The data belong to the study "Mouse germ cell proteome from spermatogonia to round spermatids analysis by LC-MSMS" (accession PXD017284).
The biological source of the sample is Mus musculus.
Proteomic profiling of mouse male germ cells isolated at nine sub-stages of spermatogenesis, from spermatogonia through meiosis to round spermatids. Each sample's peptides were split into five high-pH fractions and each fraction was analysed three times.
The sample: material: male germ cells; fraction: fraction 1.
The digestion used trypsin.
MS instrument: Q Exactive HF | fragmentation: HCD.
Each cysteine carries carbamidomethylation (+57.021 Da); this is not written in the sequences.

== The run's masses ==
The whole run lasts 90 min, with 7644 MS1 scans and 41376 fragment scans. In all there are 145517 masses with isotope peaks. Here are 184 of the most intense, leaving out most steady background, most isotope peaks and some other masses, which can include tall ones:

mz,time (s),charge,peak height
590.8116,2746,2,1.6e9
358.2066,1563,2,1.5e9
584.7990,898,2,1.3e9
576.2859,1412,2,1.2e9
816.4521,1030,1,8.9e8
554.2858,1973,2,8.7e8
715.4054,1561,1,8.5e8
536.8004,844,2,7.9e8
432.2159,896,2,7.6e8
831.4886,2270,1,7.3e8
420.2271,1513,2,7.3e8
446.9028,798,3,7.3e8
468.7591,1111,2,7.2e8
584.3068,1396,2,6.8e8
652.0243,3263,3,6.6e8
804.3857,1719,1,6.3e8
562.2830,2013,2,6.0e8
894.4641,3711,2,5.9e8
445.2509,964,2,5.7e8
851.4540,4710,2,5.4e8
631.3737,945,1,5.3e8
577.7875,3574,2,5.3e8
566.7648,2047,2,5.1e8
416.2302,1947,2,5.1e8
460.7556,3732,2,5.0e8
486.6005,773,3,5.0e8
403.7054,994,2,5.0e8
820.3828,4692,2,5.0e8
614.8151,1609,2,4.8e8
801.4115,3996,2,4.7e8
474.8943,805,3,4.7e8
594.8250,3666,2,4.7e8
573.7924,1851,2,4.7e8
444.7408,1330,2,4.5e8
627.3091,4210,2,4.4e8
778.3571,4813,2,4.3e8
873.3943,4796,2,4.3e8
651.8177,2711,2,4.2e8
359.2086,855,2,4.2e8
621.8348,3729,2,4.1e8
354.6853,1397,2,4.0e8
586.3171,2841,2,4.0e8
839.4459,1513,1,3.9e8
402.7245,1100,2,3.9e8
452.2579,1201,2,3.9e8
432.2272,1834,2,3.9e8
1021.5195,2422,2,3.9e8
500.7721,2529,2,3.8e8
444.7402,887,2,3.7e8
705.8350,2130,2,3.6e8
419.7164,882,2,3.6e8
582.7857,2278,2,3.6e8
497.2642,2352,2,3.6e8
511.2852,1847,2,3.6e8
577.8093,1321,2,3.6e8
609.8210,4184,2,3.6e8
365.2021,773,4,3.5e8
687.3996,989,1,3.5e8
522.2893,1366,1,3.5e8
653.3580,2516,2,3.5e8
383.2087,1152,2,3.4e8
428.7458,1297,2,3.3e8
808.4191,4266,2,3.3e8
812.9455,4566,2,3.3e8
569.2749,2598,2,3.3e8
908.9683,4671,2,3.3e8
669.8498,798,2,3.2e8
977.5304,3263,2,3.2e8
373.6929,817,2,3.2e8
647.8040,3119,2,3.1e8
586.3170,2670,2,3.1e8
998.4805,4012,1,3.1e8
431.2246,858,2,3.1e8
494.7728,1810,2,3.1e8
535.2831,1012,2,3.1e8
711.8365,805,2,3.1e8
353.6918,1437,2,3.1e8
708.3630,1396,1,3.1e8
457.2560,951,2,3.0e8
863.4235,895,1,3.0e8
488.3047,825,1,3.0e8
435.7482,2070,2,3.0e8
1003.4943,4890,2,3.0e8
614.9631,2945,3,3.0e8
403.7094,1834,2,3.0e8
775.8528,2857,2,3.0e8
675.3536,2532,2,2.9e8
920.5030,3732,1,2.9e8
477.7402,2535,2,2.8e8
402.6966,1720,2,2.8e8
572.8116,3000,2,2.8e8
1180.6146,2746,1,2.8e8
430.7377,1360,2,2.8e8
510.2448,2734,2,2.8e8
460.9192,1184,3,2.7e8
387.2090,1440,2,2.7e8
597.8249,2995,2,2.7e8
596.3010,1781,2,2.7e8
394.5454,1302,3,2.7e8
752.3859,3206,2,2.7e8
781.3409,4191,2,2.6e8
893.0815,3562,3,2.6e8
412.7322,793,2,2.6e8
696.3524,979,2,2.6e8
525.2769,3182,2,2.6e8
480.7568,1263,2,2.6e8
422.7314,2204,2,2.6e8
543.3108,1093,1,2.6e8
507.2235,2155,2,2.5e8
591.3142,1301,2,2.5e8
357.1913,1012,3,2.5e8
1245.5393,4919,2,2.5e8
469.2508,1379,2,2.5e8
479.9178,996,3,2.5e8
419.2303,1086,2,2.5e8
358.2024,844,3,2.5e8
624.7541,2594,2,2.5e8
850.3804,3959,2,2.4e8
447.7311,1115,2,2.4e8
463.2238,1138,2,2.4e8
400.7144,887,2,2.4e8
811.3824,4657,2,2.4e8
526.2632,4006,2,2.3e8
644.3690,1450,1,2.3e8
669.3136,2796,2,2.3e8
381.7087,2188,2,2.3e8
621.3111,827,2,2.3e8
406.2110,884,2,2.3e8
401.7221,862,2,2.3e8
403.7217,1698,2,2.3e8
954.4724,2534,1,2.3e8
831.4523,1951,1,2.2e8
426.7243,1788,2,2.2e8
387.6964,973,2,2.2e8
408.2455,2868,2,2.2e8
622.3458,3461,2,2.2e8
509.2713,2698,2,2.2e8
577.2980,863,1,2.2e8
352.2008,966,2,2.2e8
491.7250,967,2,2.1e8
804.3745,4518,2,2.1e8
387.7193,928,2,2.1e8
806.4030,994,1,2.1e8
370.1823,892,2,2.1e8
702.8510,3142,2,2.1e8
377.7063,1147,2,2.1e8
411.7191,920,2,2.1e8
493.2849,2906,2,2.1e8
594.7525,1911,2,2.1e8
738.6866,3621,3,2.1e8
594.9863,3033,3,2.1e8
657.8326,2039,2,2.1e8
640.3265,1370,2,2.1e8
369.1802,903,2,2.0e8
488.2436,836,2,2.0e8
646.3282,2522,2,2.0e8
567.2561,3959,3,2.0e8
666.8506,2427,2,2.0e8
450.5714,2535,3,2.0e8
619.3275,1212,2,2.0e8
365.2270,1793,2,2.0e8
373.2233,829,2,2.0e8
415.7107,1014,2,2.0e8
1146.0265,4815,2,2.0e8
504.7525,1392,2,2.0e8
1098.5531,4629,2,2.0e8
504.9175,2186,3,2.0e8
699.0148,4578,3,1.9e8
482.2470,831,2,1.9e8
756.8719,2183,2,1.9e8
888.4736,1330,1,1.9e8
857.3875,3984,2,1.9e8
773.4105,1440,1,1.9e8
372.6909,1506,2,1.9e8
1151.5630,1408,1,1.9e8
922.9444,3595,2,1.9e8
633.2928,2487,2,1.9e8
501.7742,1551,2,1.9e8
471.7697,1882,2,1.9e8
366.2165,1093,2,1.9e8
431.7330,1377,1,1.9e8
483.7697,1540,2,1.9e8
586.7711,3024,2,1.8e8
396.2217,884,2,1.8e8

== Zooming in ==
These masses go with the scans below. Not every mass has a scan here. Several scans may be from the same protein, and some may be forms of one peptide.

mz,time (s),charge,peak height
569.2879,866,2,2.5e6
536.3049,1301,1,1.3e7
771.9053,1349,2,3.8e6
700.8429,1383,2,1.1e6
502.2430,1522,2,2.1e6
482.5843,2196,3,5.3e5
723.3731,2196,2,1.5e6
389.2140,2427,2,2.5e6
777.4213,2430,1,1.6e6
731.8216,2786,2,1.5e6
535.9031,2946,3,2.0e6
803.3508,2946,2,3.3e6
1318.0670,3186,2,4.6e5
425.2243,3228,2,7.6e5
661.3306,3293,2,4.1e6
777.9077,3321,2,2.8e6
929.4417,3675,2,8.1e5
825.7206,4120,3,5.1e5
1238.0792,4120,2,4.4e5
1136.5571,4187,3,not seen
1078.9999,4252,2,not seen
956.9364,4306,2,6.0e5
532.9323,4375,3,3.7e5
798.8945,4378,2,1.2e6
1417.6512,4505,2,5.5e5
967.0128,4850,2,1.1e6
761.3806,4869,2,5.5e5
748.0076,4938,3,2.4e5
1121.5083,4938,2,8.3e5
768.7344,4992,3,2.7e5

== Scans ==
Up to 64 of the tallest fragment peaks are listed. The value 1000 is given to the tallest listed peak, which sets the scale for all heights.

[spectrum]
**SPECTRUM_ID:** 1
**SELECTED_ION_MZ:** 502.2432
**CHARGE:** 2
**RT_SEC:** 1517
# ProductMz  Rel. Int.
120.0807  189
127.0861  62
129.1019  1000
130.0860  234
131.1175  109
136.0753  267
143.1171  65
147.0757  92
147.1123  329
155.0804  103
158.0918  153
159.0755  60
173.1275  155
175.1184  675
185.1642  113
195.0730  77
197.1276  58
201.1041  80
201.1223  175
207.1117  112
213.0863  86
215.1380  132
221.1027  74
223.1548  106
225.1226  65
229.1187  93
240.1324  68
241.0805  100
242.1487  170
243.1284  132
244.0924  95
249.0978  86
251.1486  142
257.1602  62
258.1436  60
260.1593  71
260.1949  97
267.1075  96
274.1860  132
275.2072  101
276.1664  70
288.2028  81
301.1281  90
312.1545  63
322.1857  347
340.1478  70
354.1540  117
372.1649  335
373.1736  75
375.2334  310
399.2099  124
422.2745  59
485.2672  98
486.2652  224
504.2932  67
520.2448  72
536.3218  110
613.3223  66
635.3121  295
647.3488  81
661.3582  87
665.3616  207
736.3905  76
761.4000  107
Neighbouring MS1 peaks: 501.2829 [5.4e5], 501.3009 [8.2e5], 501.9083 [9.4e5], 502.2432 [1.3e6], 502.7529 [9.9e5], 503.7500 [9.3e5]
Proposed peptide: [Gln->pyro-Glu]-QEKPTDFR [good]
Assignments:
175.1184  y(1)
322.1857  y(2)
635.3121  y(5)
241.0805  b(2)
158.0918  y(1)-NH3
520.2448  y(4)-H2O
213.0863  a(2)
120.0807  immonium F

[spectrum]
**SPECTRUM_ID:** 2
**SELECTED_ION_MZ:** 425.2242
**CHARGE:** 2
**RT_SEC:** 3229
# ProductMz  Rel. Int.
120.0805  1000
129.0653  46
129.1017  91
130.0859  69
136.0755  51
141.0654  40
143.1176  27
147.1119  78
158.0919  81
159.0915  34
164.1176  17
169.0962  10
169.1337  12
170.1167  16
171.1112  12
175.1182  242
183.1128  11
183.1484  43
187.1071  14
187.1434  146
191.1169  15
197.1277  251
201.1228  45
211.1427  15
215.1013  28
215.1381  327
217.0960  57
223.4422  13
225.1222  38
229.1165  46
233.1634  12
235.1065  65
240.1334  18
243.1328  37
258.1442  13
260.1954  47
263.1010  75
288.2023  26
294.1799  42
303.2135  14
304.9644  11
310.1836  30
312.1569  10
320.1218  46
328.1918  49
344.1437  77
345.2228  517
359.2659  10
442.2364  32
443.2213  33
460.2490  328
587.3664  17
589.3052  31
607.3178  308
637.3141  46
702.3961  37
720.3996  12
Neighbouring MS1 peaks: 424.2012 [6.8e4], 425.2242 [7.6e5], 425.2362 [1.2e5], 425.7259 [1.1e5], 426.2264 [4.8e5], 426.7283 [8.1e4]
Proposed peptide: ELFDGLR [firm]
Assignments:
175.1182  y(1)
288.2023  y(2)
345.2228  y(3)
460.2490  y(4)
607.3178  y(5)
720.3996  y(6)
243.1328  b(2)
158.0919  y(1)-NH3
442.2364  y(4)-H2O
443.2213  y(4)-NH3
589.3052  y(5)-H2O
702.3961  y(6)-H2O
225.1222  b(2)-H2O
215.1381  a(2)
143.1176  int(GL-CO)
171.1112  int(GL)
235.1065  int(FD-CO)
263.1010  int(FD)
320.1218  int(FDG)
120.0805  immonium F

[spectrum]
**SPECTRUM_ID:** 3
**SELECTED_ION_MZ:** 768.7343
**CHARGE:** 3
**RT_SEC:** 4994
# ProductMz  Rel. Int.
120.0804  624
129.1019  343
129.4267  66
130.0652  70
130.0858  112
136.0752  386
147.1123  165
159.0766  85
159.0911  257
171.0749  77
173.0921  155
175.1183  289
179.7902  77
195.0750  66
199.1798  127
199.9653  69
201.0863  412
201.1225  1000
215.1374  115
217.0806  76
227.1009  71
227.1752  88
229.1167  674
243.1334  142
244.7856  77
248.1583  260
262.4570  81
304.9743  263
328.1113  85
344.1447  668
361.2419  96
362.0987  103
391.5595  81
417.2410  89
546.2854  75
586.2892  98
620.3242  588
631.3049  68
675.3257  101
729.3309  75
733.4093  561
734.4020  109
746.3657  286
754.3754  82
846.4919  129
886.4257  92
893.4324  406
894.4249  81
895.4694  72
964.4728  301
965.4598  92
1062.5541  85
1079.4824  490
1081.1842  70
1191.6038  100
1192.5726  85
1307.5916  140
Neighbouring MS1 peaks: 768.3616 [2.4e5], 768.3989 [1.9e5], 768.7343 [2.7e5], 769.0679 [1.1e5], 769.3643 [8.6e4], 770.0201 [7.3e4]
Proposed peptide: AEASNINSVIIETDIIGSDLTK isolated at M+1 [firm]
Assignments:
147.1123  y(1)
248.1583  y(2)
361.2419  y(3)
620.3242  y(6)
733.4093  y(7)
846.4919  y(8)
1062.5541  y(10)
1191.6038  y(11)
201.0863  b(2)
586.2892  b(6)
886.4257  b(9)
129.1019  y(1)-H2O
130.0858  y(1)-NH3
173.0921  a(2)

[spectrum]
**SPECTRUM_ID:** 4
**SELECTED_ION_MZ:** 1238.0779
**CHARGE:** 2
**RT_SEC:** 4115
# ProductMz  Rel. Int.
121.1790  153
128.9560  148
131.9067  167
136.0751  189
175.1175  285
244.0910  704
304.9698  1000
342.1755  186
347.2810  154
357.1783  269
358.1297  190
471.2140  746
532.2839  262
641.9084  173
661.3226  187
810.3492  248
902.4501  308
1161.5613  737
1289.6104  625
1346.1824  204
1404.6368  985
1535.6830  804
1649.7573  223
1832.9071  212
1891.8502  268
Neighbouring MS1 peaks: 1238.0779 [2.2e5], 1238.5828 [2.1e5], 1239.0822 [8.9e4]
Proposed peptide: INNEIDQLMN[Deamidated]QMQQIETQQR [firm]
Assignments:
175.1175  y(1)
532.2839  y(4)
661.3226  y(5)
1161.5613  y(9)
1289.6104  y(10)
1404.6368  y(11)
1535.6830  y(12)
1891.8502  y(15)
342.1755  b(3)
471.2140  b(4)
810.3492  b(7)-NH3
244.0910  int(NE)

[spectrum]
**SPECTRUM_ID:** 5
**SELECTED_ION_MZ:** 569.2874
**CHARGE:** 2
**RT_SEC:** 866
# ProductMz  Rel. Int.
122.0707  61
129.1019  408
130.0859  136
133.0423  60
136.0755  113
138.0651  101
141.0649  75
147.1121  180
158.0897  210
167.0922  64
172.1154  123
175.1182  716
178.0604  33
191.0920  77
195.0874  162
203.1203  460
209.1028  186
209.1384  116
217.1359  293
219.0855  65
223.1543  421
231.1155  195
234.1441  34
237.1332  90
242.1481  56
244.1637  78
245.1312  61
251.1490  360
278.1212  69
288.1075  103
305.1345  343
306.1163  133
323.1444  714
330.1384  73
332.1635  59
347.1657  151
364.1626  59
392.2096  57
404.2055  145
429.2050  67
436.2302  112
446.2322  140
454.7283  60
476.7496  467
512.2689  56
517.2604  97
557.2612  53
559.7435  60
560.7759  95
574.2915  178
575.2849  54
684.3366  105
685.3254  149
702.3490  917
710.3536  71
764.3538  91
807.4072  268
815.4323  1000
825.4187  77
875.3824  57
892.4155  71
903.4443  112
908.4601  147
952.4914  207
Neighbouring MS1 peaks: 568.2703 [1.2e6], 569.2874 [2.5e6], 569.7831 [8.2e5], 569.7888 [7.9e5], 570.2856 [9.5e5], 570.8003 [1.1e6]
Proposed peptide: NAHIQQVGDR [firm]
Assignments:
175.1182  y(1)
347.1657  y(3)
446.2322  y(4)
574.2915  y(5)
702.3490  y(6)
815.4323  y(7)
952.4914  y(8)
476.7496  y(8)²⁺
512.2689  y(9)²⁺
323.1444  b(3)
436.2302  b(4)
330.1384  y(3)-NH3
429.2050  y(4)-NH3
557.2612  y(5)-NH3
684.3366  y(6)-H2O
685.3254  y(6)-NH3
305.1345  b(3)-H2O
306.1163  b(3)-NH3
158.0897  a(2)
560.7759  precursor-NH3²⁺
209.1028  int(AH)
223.1543  int(HI-CO)
242.1481  int(IQ)
251.1490  int(HI)

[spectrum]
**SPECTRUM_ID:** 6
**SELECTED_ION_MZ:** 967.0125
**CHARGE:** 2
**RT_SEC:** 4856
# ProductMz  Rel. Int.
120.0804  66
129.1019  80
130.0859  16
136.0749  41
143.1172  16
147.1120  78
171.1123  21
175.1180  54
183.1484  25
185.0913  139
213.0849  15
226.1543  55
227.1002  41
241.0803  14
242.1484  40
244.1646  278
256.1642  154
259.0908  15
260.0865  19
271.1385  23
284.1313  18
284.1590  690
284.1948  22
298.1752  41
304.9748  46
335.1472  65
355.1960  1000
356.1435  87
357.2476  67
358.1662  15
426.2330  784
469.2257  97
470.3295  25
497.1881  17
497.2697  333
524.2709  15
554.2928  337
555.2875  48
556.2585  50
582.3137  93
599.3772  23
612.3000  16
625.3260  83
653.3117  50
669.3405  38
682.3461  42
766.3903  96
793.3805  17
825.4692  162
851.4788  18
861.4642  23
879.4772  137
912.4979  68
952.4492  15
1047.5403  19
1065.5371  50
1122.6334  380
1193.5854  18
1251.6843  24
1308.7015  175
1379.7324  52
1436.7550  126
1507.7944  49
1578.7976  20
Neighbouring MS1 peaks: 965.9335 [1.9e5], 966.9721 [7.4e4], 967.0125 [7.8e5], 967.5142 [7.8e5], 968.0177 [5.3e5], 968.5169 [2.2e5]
Proposed peptide: unknown

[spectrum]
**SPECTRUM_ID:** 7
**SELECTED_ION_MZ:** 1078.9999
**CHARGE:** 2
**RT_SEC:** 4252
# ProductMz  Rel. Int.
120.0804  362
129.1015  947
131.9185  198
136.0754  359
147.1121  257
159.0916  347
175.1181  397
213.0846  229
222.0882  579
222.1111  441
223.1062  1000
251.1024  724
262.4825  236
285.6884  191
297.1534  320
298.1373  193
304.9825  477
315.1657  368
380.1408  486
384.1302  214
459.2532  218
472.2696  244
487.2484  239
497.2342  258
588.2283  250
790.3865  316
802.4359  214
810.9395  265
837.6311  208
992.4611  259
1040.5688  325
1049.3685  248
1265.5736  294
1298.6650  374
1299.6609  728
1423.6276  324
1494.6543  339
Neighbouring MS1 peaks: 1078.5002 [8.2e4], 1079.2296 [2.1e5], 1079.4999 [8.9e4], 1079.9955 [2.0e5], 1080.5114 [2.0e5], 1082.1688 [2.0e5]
Proposed peptide: DKAEAFASAWSAMGQETVEK isolated at M+1 [good]
Assignments:
147.1121  y(1)
790.3865  y(7)
992.4611  y(9)
1265.5736  y(11)
1494.6543  y(14)
315.1657  b(3)
1423.6276  b(14)
129.1015  y(1)-H2O
459.2532  y(4)-NH3
297.1534  b(3)-H2O
298.1373  b(3)-NH3
497.2342  b(5)-H2O
120.0804  immonium F
159.0916  immonium W

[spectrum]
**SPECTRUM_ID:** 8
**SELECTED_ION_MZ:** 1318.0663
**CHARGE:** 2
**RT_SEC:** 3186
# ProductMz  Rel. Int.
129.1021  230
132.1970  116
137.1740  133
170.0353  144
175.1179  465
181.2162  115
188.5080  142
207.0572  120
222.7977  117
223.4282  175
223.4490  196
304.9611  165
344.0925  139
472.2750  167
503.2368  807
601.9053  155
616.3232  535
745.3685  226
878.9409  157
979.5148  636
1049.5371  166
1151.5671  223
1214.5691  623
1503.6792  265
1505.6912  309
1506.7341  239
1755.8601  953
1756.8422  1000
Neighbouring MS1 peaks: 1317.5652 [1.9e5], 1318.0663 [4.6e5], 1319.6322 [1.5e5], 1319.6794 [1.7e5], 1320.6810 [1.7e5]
Proposed peptide: GGALEGDSEESVSSN[Deamidated]GGHFAELPCAR isolated at M+1 [tentative]
Assignments:
175.1179  y(1)
503.2368  y(4)
616.3232  y(5)
745.3685  y(6)
1214.5691  y(11)
1503.6792  y(14)

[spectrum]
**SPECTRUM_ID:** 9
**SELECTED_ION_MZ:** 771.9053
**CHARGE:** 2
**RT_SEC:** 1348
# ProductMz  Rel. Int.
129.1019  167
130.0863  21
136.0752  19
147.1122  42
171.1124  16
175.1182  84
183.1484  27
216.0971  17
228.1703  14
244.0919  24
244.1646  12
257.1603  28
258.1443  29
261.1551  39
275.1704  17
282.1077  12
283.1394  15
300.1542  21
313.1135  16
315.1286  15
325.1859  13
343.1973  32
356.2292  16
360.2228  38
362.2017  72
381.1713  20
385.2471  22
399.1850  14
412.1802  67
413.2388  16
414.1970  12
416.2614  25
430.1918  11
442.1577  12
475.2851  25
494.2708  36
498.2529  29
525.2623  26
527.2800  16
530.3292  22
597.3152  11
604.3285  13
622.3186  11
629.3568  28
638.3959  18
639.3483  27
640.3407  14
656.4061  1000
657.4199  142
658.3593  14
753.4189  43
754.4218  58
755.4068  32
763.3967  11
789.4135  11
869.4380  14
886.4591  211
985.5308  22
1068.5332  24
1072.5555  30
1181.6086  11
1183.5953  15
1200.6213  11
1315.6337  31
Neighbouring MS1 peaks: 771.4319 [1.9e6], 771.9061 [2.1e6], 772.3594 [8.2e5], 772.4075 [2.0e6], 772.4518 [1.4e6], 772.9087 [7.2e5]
Proposed peptide: KVDQSVPANEISQK [firm]
Assignments:
147.1122  y(1)
275.1704  y(2)
362.2017  y(3)
475.2851  y(4)
604.3285  y(5)
789.4135  y(7)
886.4591  y(8)
985.5308  y(9)
1072.5555  y(10)
1200.6213  y(11)
1315.6337  y(12)
228.1703  b(2)
343.1973  b(3)
1068.5332  b(10)
1181.6086  b(11)
129.1019  y(1)-H2O
130.0863  y(1)-NH3
257.1603  y(2)-H2O
258.1443  y(2)-NH3
869.4380  y(8)-NH3
1183.5953  y(11)-NH3
325.1859  b(3)-H2O
639.3483  b(6)-H2O
763.3967  precursor-NH3²⁺
283.1394  int(PAN)
315.1286  int(ANE)
412.1802  int(PANE)
430.1918  int(VDQS)
525.2623  int(PANEI)

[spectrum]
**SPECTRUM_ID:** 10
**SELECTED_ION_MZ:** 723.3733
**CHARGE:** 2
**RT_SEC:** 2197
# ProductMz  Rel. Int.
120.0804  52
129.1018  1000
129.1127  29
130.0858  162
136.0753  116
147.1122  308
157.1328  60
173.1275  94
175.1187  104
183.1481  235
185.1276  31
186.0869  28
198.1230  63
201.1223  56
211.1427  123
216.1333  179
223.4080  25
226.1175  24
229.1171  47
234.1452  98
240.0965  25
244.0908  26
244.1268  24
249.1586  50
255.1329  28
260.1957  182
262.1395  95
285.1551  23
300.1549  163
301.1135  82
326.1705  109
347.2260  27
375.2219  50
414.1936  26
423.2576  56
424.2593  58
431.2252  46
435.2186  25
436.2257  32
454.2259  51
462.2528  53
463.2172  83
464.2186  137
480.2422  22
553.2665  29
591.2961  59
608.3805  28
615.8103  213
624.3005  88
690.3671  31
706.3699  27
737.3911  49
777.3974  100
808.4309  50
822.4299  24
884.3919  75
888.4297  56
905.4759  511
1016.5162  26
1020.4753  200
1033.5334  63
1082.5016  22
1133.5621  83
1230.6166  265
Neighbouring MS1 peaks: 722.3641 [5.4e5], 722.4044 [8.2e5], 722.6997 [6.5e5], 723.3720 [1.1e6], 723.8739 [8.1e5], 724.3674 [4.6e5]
Proposed peptide: SKPLDQSVEDLSK [firm]
Assignments:
147.1122  y(1)
234.1452  y(2)
347.2260  y(3)
462.2528  y(4)
591.2961  y(5)
690.3671  y(6)
777.3974  y(7)
1020.4753  y(9)
1133.5621  y(10)
1230.6166  y(11)
615.8103  y(11)²⁺
216.1333  b(2)
129.1018  y(1)-H2O
130.0858  y(1)-NH3
888.4297  y(8)-NH3
198.1230  b(2)-H2O
326.1705  b(6)-H2O²⁺
1082.5016  b(10)-NH3
454.2259  int(PLDQ)

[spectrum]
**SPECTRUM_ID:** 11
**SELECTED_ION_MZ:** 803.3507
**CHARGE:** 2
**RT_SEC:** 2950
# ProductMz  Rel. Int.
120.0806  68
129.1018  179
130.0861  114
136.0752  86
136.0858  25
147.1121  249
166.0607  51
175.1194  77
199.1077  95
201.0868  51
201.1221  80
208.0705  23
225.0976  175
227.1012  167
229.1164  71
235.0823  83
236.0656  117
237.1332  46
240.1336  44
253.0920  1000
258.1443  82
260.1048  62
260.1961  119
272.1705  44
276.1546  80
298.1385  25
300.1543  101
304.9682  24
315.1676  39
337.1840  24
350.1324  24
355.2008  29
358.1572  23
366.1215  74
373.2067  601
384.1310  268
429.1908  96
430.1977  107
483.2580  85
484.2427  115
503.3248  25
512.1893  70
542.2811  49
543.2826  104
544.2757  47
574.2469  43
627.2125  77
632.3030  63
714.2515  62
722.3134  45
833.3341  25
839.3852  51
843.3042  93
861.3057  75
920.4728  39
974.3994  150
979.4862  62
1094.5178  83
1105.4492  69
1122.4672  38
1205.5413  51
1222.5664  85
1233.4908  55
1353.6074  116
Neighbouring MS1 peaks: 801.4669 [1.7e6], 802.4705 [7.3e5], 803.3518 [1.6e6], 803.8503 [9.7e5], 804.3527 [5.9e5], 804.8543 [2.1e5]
Proposed peptide: DHMQDSFLMQPEK [firm]
Assignments:
147.1121  y(1)
276.1546  y(2)
373.2067  y(3)
632.3030  y(5)
979.4862  y(8)
1094.5178  y(9)
1222.5664  y(10)
1353.6074  y(11)
253.0920  b(2)
384.1310  b(3)
512.1893  b(4)
627.2125  b(5)
714.2515  b(6)
861.3057  b(7)
974.3994  b(8)
1105.4492  b(9)
1233.4908  b(10)
129.1018  y(1)-H2O
130.0861  y(1)-NH3
258.1443  y(2)-H2O
355.2008  y(3)-H2O
483.2580  y(4)-H2O
484.2427  y(4)-NH3
1205.5413  y(10)-NH3
235.0823  b(2)-H2O
366.1215  b(3)-H2O
843.3042  b(7)-H2O
225.0976  a(2)
199.1077  int(PE-CO)
227.1012  int(PE)
260.1048  int(MQ)
350.1324  int(DSF)
120.0806  immonium F

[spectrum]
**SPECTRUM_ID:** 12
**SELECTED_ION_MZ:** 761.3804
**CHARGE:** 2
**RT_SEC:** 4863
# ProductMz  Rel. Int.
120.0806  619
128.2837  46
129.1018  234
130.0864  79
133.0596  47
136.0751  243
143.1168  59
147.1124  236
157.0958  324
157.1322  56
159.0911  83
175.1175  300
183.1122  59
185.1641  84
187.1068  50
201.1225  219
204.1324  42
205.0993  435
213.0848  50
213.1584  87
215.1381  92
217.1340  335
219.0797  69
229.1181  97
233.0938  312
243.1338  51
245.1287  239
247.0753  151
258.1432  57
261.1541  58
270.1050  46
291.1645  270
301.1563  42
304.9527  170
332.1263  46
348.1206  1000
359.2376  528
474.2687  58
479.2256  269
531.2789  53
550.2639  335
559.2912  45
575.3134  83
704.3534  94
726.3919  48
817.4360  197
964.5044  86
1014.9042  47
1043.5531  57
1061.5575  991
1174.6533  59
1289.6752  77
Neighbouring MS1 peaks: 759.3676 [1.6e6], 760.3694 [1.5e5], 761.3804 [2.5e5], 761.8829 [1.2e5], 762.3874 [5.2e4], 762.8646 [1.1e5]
Proposed peptide: TMDLPFLETN[Deamidated]ALR [firm]
Assignments:
175.1175  y(1)
359.2376  y(3)
474.2687  y(4)
575.3134  y(5)
704.3534  y(6)
817.4360  y(7)
964.5044  y(8)
1061.5575  y(9)
531.2789  y(9)²⁺
1289.6752  y(11)
233.0938  b(2)
348.1206  b(3)
1043.5531  y(9)-H2O
205.0993  a(2)
201.1225  int(DL-CO)
215.1381  int(LE-CO)
217.1340  int(PF-CO)
219.0797  int(MD-CO)
229.1181  int(DL)
243.1338  int(LE)
245.1287  int(PF)
247.0753  int(MD)
120.0806  immonium F

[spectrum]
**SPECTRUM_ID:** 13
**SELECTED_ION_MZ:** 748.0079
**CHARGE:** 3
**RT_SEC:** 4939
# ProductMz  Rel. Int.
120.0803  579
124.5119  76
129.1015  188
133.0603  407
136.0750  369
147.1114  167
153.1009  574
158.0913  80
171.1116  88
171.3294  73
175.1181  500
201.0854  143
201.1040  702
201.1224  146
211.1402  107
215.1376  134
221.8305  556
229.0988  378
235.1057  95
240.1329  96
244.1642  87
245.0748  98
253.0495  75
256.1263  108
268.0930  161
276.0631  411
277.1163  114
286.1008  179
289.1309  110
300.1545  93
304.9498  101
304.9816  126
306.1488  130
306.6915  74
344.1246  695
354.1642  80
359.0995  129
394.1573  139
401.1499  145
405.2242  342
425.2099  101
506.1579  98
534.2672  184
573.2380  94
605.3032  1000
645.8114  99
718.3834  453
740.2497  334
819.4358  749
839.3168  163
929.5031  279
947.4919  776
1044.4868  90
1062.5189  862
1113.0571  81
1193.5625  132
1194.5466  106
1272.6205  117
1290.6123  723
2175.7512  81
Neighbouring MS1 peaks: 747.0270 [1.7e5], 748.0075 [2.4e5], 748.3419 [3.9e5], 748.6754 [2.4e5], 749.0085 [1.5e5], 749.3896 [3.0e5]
Proposed peptide: DCTEYAVLPMDGATLAEVMR [firm]
Assignments:
175.1181  y(1)
405.2242  y(3)
534.2672  y(4)
605.3032  y(5)
718.3834  y(6)
819.4358  y(7)
947.4919  y(9)
1062.5189  y(10)
1193.5625  y(11)
1290.6123  y(12)
645.8114  y(12)²⁺
276.0631  b(2)
506.1579  b(4)
740.2497  b(6)
839.3168  b(7)
158.0913  y(1)-NH3
289.1309  y(2)-NH3
359.0995  b(3)-H2O
171.1116  int(AV)
201.0854  int(AE)
201.1040  int(PM-CO)
215.1376  int(TL)
229.0988  int(PM)
235.1057  int(YA)
300.1545  int(AEV)
344.1246  int(PMD)
394.1573  int(TEY)
136.0750  immonium Y

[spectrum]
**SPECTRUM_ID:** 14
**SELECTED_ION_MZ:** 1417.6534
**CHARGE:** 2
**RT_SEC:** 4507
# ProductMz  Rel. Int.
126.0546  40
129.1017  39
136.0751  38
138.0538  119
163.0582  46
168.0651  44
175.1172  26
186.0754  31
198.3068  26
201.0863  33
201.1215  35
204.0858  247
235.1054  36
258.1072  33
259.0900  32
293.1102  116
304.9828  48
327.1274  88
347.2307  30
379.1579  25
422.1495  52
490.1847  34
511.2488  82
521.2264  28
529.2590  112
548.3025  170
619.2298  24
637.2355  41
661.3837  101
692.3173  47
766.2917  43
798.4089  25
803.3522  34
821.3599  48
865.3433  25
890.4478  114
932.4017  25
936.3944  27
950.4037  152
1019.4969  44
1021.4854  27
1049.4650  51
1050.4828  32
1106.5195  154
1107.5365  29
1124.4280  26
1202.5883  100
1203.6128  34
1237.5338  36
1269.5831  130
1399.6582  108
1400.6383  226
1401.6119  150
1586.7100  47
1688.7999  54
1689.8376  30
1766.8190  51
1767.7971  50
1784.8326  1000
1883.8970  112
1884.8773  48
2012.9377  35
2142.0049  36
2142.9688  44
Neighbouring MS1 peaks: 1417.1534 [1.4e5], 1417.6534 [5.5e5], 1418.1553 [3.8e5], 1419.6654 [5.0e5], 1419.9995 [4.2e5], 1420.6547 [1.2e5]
Proposed peptide: LAEGSAYEEVPTSVMYSENDISNSIK isolated at M+1 [firm]
Assignments:
347.2307  y(3)
548.3025  y(5)
661.3837  y(6)
890.4478  y(8)
1019.4969  y(9)
1106.5195  y(10)
1269.5831  y(11)
1400.6383  y(12)
1586.7100  y(14)
1784.8326  y(16)
1883.8970  y(17)
2012.9377  y(18)
2142.0049  y(19)
529.2590  b(6)
692.3173  b(7)
821.3599  b(8)
950.4037  b(9)
1049.4650  b(10)
129.1017  y(1)-H2O
1766.8190  y(16)-H2O
1767.7971  y(16)-NH3
511.2488  b(6)-H2O
803.3522  b(8)-H2O
932.4017  b(9)-H2O
201.0863  int(AE)
201.1215  int(IS)
235.1054  int(AY)
258.1072  int(AEG)
259.0900  int(EE)
293.1102  int(YE)
379.1579  int(GSAY)
136.0751  immonium Y

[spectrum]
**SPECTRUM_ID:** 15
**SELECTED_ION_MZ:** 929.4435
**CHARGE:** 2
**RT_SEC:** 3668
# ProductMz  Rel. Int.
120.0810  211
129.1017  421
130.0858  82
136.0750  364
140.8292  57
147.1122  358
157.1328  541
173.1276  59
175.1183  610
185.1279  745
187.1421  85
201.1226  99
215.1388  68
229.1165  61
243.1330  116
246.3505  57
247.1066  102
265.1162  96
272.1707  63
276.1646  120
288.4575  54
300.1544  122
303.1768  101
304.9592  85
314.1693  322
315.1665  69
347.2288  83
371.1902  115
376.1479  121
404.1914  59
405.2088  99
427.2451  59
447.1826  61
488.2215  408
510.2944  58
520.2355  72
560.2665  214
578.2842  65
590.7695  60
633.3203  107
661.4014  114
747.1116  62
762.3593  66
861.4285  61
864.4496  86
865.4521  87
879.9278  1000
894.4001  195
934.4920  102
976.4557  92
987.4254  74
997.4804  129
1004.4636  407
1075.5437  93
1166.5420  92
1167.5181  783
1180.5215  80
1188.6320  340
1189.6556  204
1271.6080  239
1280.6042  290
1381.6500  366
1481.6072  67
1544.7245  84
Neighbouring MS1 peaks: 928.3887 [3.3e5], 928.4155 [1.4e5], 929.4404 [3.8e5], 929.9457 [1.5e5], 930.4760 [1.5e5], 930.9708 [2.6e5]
Proposed peptide: ALEYTIYNQELN[Deamidated]ETR [firm]
Assignments:
175.1183  y(1)
276.1646  y(2)
405.2088  y(3)
520.2355  y(4)
633.3203  y(5)
762.3593  y(6)
1004.4636  y(8)
1167.5181  y(9)
1280.6042  y(10)
1381.6500  y(11)
1544.7245  y(12)
185.1279  b(2)
314.1693  b(3)
578.2842  b(5)
987.4254  y(8)-NH3
560.2665  b(5)-H2O
157.1328  a(2)
187.1421  int(TI-CO)
201.1226  int(LN[Deamidated]-CO)
215.1388  int(TI)
229.1165  int(LN[Deamidated])
243.1330  int(LE)
247.1066  int(YT-H2O)
265.1162  int(YT)
371.1902  int(QEL)
136.0750  immonium Y

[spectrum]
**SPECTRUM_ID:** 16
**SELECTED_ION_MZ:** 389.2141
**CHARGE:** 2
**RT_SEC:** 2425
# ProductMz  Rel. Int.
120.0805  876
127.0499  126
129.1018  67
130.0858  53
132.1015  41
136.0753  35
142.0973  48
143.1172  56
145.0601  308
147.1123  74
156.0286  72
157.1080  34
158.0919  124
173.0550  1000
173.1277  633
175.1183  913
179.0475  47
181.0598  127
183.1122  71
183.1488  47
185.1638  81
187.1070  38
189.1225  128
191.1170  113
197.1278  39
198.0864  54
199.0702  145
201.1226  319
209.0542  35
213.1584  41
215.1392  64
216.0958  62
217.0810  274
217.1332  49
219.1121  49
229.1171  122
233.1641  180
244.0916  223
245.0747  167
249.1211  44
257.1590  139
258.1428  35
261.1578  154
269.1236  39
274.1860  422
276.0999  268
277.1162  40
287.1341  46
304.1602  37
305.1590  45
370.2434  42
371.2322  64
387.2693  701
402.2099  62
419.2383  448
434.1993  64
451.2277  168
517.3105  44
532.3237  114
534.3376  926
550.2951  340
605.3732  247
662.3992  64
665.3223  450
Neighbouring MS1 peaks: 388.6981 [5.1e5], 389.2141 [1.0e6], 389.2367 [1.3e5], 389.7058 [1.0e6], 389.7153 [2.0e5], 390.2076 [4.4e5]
Proposed peptide: DGAFLVR [firm]
Assignments:
175.1183  y(1)
274.1860  y(2)
387.2693  y(3)
534.3376  y(4)
605.3732  y(5)
662.3992  y(6)
173.0550  b(2)
244.0916  b(3)
157.1080  y(1)-H2O
158.0919  y(1)-NH3
257.1590  y(2)-NH3
370.2434  y(3)-NH3
517.3105  y(4)-NH3
145.0601  a(2)
216.0958  a(3)
185.1638  int(LV-CO)
191.1170  int(AF-CO)
213.1584  int(LV)
219.1121  int(AF)
233.1641  int(FL-CO)
261.1578  int(FL)
120.0805  immonium F

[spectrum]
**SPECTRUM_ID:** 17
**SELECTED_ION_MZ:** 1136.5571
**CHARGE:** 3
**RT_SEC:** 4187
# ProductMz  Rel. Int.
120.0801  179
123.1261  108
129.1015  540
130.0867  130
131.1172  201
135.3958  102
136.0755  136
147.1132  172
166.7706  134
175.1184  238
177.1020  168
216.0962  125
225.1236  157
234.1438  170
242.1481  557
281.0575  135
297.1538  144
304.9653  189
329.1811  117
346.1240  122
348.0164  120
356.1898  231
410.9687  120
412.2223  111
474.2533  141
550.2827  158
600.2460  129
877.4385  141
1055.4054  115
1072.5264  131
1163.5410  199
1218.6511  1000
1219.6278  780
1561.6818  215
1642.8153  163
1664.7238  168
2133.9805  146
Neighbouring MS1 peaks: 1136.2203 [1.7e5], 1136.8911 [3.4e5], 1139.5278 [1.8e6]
Proposed peptide: LQNVTISQLFKPEDKPEQEEMEIETSQSK isolated at M+2 [good]
Assignments:
147.1132  y(1)
234.1438  y(2)
225.1236  y(4)²⁺
550.2827  y(5)
1664.7238  y(14)
2133.9805  y(18)
242.1481  b(2)
356.1898  b(3)
129.1015  y(1)-H2O
130.0867  y(1)-NH3
1163.5410  y(10)-H2O
329.1811  int(ISQ)
120.0801  immonium F

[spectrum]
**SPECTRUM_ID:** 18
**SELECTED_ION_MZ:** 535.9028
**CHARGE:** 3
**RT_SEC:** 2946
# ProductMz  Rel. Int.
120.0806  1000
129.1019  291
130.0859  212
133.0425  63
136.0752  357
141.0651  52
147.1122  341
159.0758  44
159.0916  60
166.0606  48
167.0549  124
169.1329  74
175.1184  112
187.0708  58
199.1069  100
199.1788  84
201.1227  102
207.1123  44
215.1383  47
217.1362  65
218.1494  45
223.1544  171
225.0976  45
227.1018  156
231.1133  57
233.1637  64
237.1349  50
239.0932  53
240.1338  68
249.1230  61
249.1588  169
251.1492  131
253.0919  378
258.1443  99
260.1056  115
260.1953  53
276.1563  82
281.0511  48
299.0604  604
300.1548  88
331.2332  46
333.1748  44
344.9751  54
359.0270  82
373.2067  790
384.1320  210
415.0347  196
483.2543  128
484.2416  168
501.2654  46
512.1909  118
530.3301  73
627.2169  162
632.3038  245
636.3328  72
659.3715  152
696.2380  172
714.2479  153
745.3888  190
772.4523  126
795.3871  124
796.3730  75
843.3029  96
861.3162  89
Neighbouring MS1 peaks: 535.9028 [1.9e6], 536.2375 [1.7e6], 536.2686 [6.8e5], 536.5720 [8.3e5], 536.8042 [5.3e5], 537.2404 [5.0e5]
Same neutral mass as scan 11, at another charge and at about the same time. Shared peaks include that scan's b(4), b(5), b(6), b(7), y(1), y(2), y(3) and y(5).
Proposed peptide: DHMQDSFLMQPEK [firm]
Assignments:
147.1122  y(1)
276.1563  y(2)
373.2067  y(3)
501.2654  y(4)
632.3038  y(5)
745.3888  y(6)
253.0919  b(2)
384.1320  b(3)
512.1909  b(4)
627.2169  b(5)
714.2479  b(6)
861.3162  b(7)
129.1019  y(1)-H2O
130.0859  y(1)-NH3
258.1443  y(2)-H2O
483.2543  y(4)-H2O
484.2416  y(4)-NH3
696.2380  b(6)-H2O
843.3029  b(7)-H2O
225.0976  a(2)
199.1069  int(PE-CO)
227.1018  int(PE)
260.1056  int(MQ)
120.0806  immonium F

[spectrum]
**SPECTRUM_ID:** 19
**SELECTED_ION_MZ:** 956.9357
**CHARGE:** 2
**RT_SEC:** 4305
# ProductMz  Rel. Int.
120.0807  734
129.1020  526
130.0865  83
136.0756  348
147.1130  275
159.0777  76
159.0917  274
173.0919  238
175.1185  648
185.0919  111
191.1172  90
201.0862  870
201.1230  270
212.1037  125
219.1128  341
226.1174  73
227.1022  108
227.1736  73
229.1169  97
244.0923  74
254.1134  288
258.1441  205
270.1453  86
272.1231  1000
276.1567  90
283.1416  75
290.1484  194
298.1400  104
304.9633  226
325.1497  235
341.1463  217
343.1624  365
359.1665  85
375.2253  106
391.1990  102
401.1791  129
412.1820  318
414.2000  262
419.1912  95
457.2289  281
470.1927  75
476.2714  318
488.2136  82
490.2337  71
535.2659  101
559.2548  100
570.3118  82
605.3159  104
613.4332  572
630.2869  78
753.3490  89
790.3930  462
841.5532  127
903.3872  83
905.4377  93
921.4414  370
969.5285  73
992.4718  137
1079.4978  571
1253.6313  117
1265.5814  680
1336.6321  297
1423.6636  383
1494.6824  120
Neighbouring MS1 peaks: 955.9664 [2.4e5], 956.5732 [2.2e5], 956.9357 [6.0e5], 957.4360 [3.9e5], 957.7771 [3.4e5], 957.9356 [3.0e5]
Proposed peptide: AEAFASAWSAMGQETVEK [firm]
Assignments:
147.1130  y(1)
276.1567  y(2)
375.2253  y(3)
476.2714  y(4)
605.3159  y(5)
790.3930  y(7)
921.4414  y(8)
992.4718  y(9)
1079.4978  y(10)
1265.5814  y(11)
1336.6321  y(12)
1423.6636  y(13)
1494.6824  y(14)
201.0862  b(2)
272.1231  b(3)
419.1912  b(4)
490.2337  b(5)
129.1020  y(1)-H2O
130.0865  y(1)-NH3
258.1441  y(2)-H2O
254.1134  b(3)-H2O
401.1791  b(4)-H2O
559.2548  b(6)-H2O
630.2869  b(7)-H2O
903.3872  b(9)-H2O
173.0919  a(2)
391.1990  a(4)
159.0777  int(AS)
191.1172  int(AF-CO)
201.1230  int(TV)
219.1128  int(AF)
229.1169  int(VE)
290.1484  int(AFA)
120.0807  immonium F
159.0917  immonium W

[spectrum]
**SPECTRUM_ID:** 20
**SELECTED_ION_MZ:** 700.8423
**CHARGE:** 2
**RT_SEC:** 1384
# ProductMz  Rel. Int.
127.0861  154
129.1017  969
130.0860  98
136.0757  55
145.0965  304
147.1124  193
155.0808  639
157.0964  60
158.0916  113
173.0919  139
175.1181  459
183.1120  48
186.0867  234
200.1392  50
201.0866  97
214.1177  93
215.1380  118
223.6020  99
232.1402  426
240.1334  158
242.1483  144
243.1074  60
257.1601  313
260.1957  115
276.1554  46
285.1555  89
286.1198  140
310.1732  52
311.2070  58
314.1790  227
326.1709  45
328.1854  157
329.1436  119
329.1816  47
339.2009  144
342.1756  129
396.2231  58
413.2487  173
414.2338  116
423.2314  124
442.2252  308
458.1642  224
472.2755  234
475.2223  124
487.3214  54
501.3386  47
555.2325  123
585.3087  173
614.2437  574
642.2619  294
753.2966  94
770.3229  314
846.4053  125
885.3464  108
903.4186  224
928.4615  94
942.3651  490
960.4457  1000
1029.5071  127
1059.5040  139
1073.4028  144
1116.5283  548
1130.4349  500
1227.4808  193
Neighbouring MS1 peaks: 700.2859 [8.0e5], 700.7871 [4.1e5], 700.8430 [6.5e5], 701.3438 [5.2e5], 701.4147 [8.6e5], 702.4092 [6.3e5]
Proposed peptide: GAGVGVGGGGTGVGGGER [good]
Assignments:
175.1181  y(1)
475.2223  y(5)
846.4053  y(10)
903.4186  y(11)
960.4457  y(12)
1059.5040  y(13)
1116.5283  y(14)
186.0867  b(3)
285.1555  b(4)
342.1756  b(5)
423.2314  b(6)-H2O
158.0916  a(3)
257.1601  a(4)
314.1790  a(5)
214.1177  int(GVG)
Probably mixed in: TAPGMGDQSGCYR (2+, m/z 700.29): b(2) 173.0919, y(4) 555.2325, y(5) 642.2619, y(6) 770.3229, y(7) 885.3464, y(8) 942.3651, y(9) 1073.4028, y(10) 1130.4349, y(11) 1227.4808

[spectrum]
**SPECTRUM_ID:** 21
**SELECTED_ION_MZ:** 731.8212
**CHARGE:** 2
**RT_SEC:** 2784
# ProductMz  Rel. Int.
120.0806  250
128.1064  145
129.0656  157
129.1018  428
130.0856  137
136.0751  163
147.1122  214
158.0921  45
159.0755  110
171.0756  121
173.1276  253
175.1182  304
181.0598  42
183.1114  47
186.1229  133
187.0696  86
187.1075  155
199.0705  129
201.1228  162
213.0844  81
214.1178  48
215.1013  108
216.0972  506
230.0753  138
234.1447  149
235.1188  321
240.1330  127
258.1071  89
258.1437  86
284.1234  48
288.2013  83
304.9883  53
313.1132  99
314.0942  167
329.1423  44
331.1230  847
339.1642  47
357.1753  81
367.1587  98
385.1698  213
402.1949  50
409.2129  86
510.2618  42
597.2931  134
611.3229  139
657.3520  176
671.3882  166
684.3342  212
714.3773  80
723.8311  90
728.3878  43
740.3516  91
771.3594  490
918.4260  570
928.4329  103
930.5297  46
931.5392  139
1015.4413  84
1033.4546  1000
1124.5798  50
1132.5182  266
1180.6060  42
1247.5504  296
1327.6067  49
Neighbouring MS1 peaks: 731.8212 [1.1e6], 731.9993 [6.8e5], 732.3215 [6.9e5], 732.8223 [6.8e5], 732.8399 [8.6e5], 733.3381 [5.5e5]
Proposed peptide: TNDVDFSSSTFSR [firm]
Assignments:
175.1182  y(1)
409.2129  y(3)
510.2618  y(4)
597.2931  y(5)
684.3342  y(6)
771.3594  y(7)
918.4260  y(8)
1033.4546  y(9)
1132.5182  y(10)
1247.5504  y(11)
216.0972  b(2)
331.1230  b(3)
158.0921  y(1)-NH3
1015.4413  y(9)-H2O
199.0705  b(2)-NH3
313.1132  b(3)-H2O
314.0942  b(3)-NH3
187.1075  int(DV-CO)
215.1013  int(DV)
230.0753  int(ND)
329.1423  int(NDV)
120.0806  immonium F

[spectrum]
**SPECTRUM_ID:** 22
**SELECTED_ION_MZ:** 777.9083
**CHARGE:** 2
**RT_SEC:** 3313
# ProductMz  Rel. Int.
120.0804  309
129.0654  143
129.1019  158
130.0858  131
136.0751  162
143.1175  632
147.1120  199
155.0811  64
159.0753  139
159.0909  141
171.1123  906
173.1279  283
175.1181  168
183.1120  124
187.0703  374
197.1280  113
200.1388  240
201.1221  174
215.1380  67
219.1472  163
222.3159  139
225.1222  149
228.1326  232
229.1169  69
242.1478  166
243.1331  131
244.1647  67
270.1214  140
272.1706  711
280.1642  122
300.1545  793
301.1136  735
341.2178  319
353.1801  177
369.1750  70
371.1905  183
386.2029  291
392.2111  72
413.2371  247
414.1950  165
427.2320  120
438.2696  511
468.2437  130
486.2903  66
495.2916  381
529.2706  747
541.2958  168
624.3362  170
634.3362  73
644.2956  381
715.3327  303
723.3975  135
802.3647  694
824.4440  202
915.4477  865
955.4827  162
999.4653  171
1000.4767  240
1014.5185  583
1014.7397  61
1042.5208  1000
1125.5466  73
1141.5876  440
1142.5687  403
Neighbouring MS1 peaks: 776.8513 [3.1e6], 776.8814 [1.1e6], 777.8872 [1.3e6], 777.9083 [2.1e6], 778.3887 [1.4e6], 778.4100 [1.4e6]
Proposed peptide: AVELQVLSAN[Deamidated]GAEPR [firm]
Assignments:
175.1181  y(1)
272.1706  y(2)
529.2706  y(5)
644.2956  y(6)
715.3327  y(7)
802.3647  y(8)
915.4477  y(9)
1014.5185  y(10)
1142.5687  y(11)
171.1123  b(2)
300.1545  b(3)
413.2371  b(4)
541.2958  b(5)
1125.5466  y(11)-NH3
143.1175  a(2)
129.0654  int(GA)
159.0753  int(SA)
173.1279  int(LS-CO)
183.1120  int(LS-H2O)
187.0703  int(AN[Deamidated])
200.1388  int(QV-CO)
201.1221  int(LS)
215.1380  int(EL-CO)
225.1222  int(EL-H2O)
228.1326  int(QV)
229.1169  int(VE)
242.1478  int(LQ)
243.1331  int(EL)
341.2178  int(LQV)
353.1801  int(ELQ-H2O)
371.1905  int(ELQ)

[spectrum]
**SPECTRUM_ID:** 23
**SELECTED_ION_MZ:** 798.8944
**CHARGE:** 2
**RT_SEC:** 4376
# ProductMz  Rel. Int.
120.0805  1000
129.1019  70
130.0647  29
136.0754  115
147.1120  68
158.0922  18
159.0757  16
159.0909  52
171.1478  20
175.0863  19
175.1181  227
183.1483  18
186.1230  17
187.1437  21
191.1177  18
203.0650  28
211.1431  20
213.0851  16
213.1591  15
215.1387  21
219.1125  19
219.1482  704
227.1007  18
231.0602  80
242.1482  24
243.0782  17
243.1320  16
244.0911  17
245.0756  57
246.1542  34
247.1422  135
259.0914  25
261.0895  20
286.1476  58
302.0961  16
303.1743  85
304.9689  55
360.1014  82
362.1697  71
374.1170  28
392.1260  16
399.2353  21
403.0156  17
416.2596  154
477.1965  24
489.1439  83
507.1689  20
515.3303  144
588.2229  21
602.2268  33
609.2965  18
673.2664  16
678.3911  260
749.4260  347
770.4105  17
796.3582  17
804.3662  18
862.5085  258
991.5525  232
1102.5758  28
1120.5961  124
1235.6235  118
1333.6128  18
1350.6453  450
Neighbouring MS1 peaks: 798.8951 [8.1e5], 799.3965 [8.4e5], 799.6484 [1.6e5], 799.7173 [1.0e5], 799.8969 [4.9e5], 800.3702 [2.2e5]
Proposed peptide: FVDDEELAYVIQR [firm]
Assignments:
175.1181  y(1)
303.1743  y(2)
416.2596  y(3)
515.3303  y(4)
678.3911  y(5)
749.4260  y(6)
862.5085  y(7)
991.5525  y(8)
1120.5961  y(9)
1235.6235  y(10)
1350.6453  y(11)
247.1422  b(2)
362.1697  b(3)
477.1965  b(4)
158.0922  y(1)-NH3
286.1476  y(2)-NH3
399.2353  y(3)-NH3
1102.5758  y(9)-H2O
1333.6128  y(11)-NH3
588.2229  b(5)-H2O
219.1482  a(2)
203.0650  int(DD-CO)
213.1591  int(VI)
215.1387  int(EL-CO)
231.0602  int(DD)
242.1482  int(IQ)
243.1320  int(EL)
245.0756  int(DE)
259.0914  int(EE)
360.1014  int(DDE)
374.1170  int(DEE)
489.1439  int(DDEE)
120.0805  immonium F
136.0754  immonium Y

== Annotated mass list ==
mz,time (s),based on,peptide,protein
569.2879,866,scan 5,NAHIQQVGDR,Cltc
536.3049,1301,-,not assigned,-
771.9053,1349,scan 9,KVDQSVPANEISQK,Mrps31
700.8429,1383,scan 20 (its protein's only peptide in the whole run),GAGVGVGGGGTGVGGGER,Otud5 (rests on one peptide)
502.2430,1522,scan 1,[Gln->pyro-Glu]-QEKPTDFR,Mrps31
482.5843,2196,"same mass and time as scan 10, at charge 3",SKPLDQSVEDLSK,Fmnl1
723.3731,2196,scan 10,SKPLDQSVEDLSK,Fmnl1
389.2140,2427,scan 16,DGAFLVR,Plcg1
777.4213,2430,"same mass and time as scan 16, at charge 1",DGAFLVR,Plcg1
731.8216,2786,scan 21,TNDVDFSSSTFSR,Zmym2
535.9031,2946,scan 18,DHMQDSFLMQPEK,Zmym2
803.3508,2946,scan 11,DHMQDSFLMQPEK,Zmym2
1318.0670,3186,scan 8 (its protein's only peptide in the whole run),GGALEGDSEESVSSN[Deamidated]GGHFAELPCAR isolated at M+1 (uncertain),"Hspbap1, if the peptide is right (rests on one peptide)"
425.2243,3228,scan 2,ELFDGLR,Rnf213
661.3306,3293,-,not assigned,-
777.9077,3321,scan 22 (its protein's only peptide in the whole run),AVELQVLSAN[Deamidated]GAEPR,Hspbap1 (rests on one peptide)
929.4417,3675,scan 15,ALEYTIYNQELN[Deamidated]ETR,Smc3
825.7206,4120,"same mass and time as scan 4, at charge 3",INNEIDQLMN[Deamidated]QMQQIETQQR,Smc3
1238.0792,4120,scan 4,INNEIDQLMN[Deamidated]QMQQIETQQR,Smc3
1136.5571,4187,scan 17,LQNVTISQLFKPEDKPEQEEMEIETSQSK isolated at M+2,Rnf213
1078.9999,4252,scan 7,DKAEAFASAWSAMGQETVEK isolated at M+1,Commd10
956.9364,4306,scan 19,AEAFASAWSAMGQETVEK,Commd10
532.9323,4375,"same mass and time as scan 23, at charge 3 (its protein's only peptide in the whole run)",FVDDEELAYVIQR,Coq4 (rests on one peptide)
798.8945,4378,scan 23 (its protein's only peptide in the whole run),FVDDEELAYVIQR,Coq4 (rests on one peptide)
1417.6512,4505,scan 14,LAEGSAYEEVPTSVMYSENDISNSIK isolated at M+1,Plcg1
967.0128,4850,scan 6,not assigned,-
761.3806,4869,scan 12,TMDLPFLETN[Deamidated]ALR,Plcg1
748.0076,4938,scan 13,DCTEYAVLPMDGATLAEVMR,Cluh
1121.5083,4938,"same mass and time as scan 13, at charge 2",DCTEYAVLPMDGATLAEVMR,Cluh
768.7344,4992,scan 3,AEASNINSVIIETDIIGSDLTK isolated at M+1,Zmym2

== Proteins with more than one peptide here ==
- Scans 1 and 9: 2 peptides of Small ribosomal subunit protein mS31 (Mrps31, Q61733). These scans cover residues 59-72 and 227-234 of its 384 residues.
- Scans 2 and 17: 2 peptides of E3 ubiquitin-protein ligase RNF213 (Rnf213, E9Q555). These scans cover residues 2310-2316 and 3417-3445 of its 5148 residues.
- Scans 3, 11, 18 and 21: 3 peptides of Zinc finger MYM-type protein 2 (Zmym2, Q9CU65). These scans cover residues 150-162, 516-528 and 963-984 of its 1376 residues.
- Scans 4 and 15: 2 peptides of Structural maintenance of chromosomes protein 3 (Smc3, Q9CW03). These scans cover residues 222-236 and 707-726 of its 1217 residues.
- Scans 7 and 19: 2 peptides of COMM domain-containing protein 10 (Commd10, Q8JZY2). These scans cover residues 104-123 of its 202 residues.
- Scans 12, 14 and 16: 3 peptides of 1-phosphatidylinositol 4,5-bisphosphate phosphodiesterase gamma-1 (Plcg1, Q62077). These scans cover residues 227-239, 466-491 and 688-694 of its 1302 residues.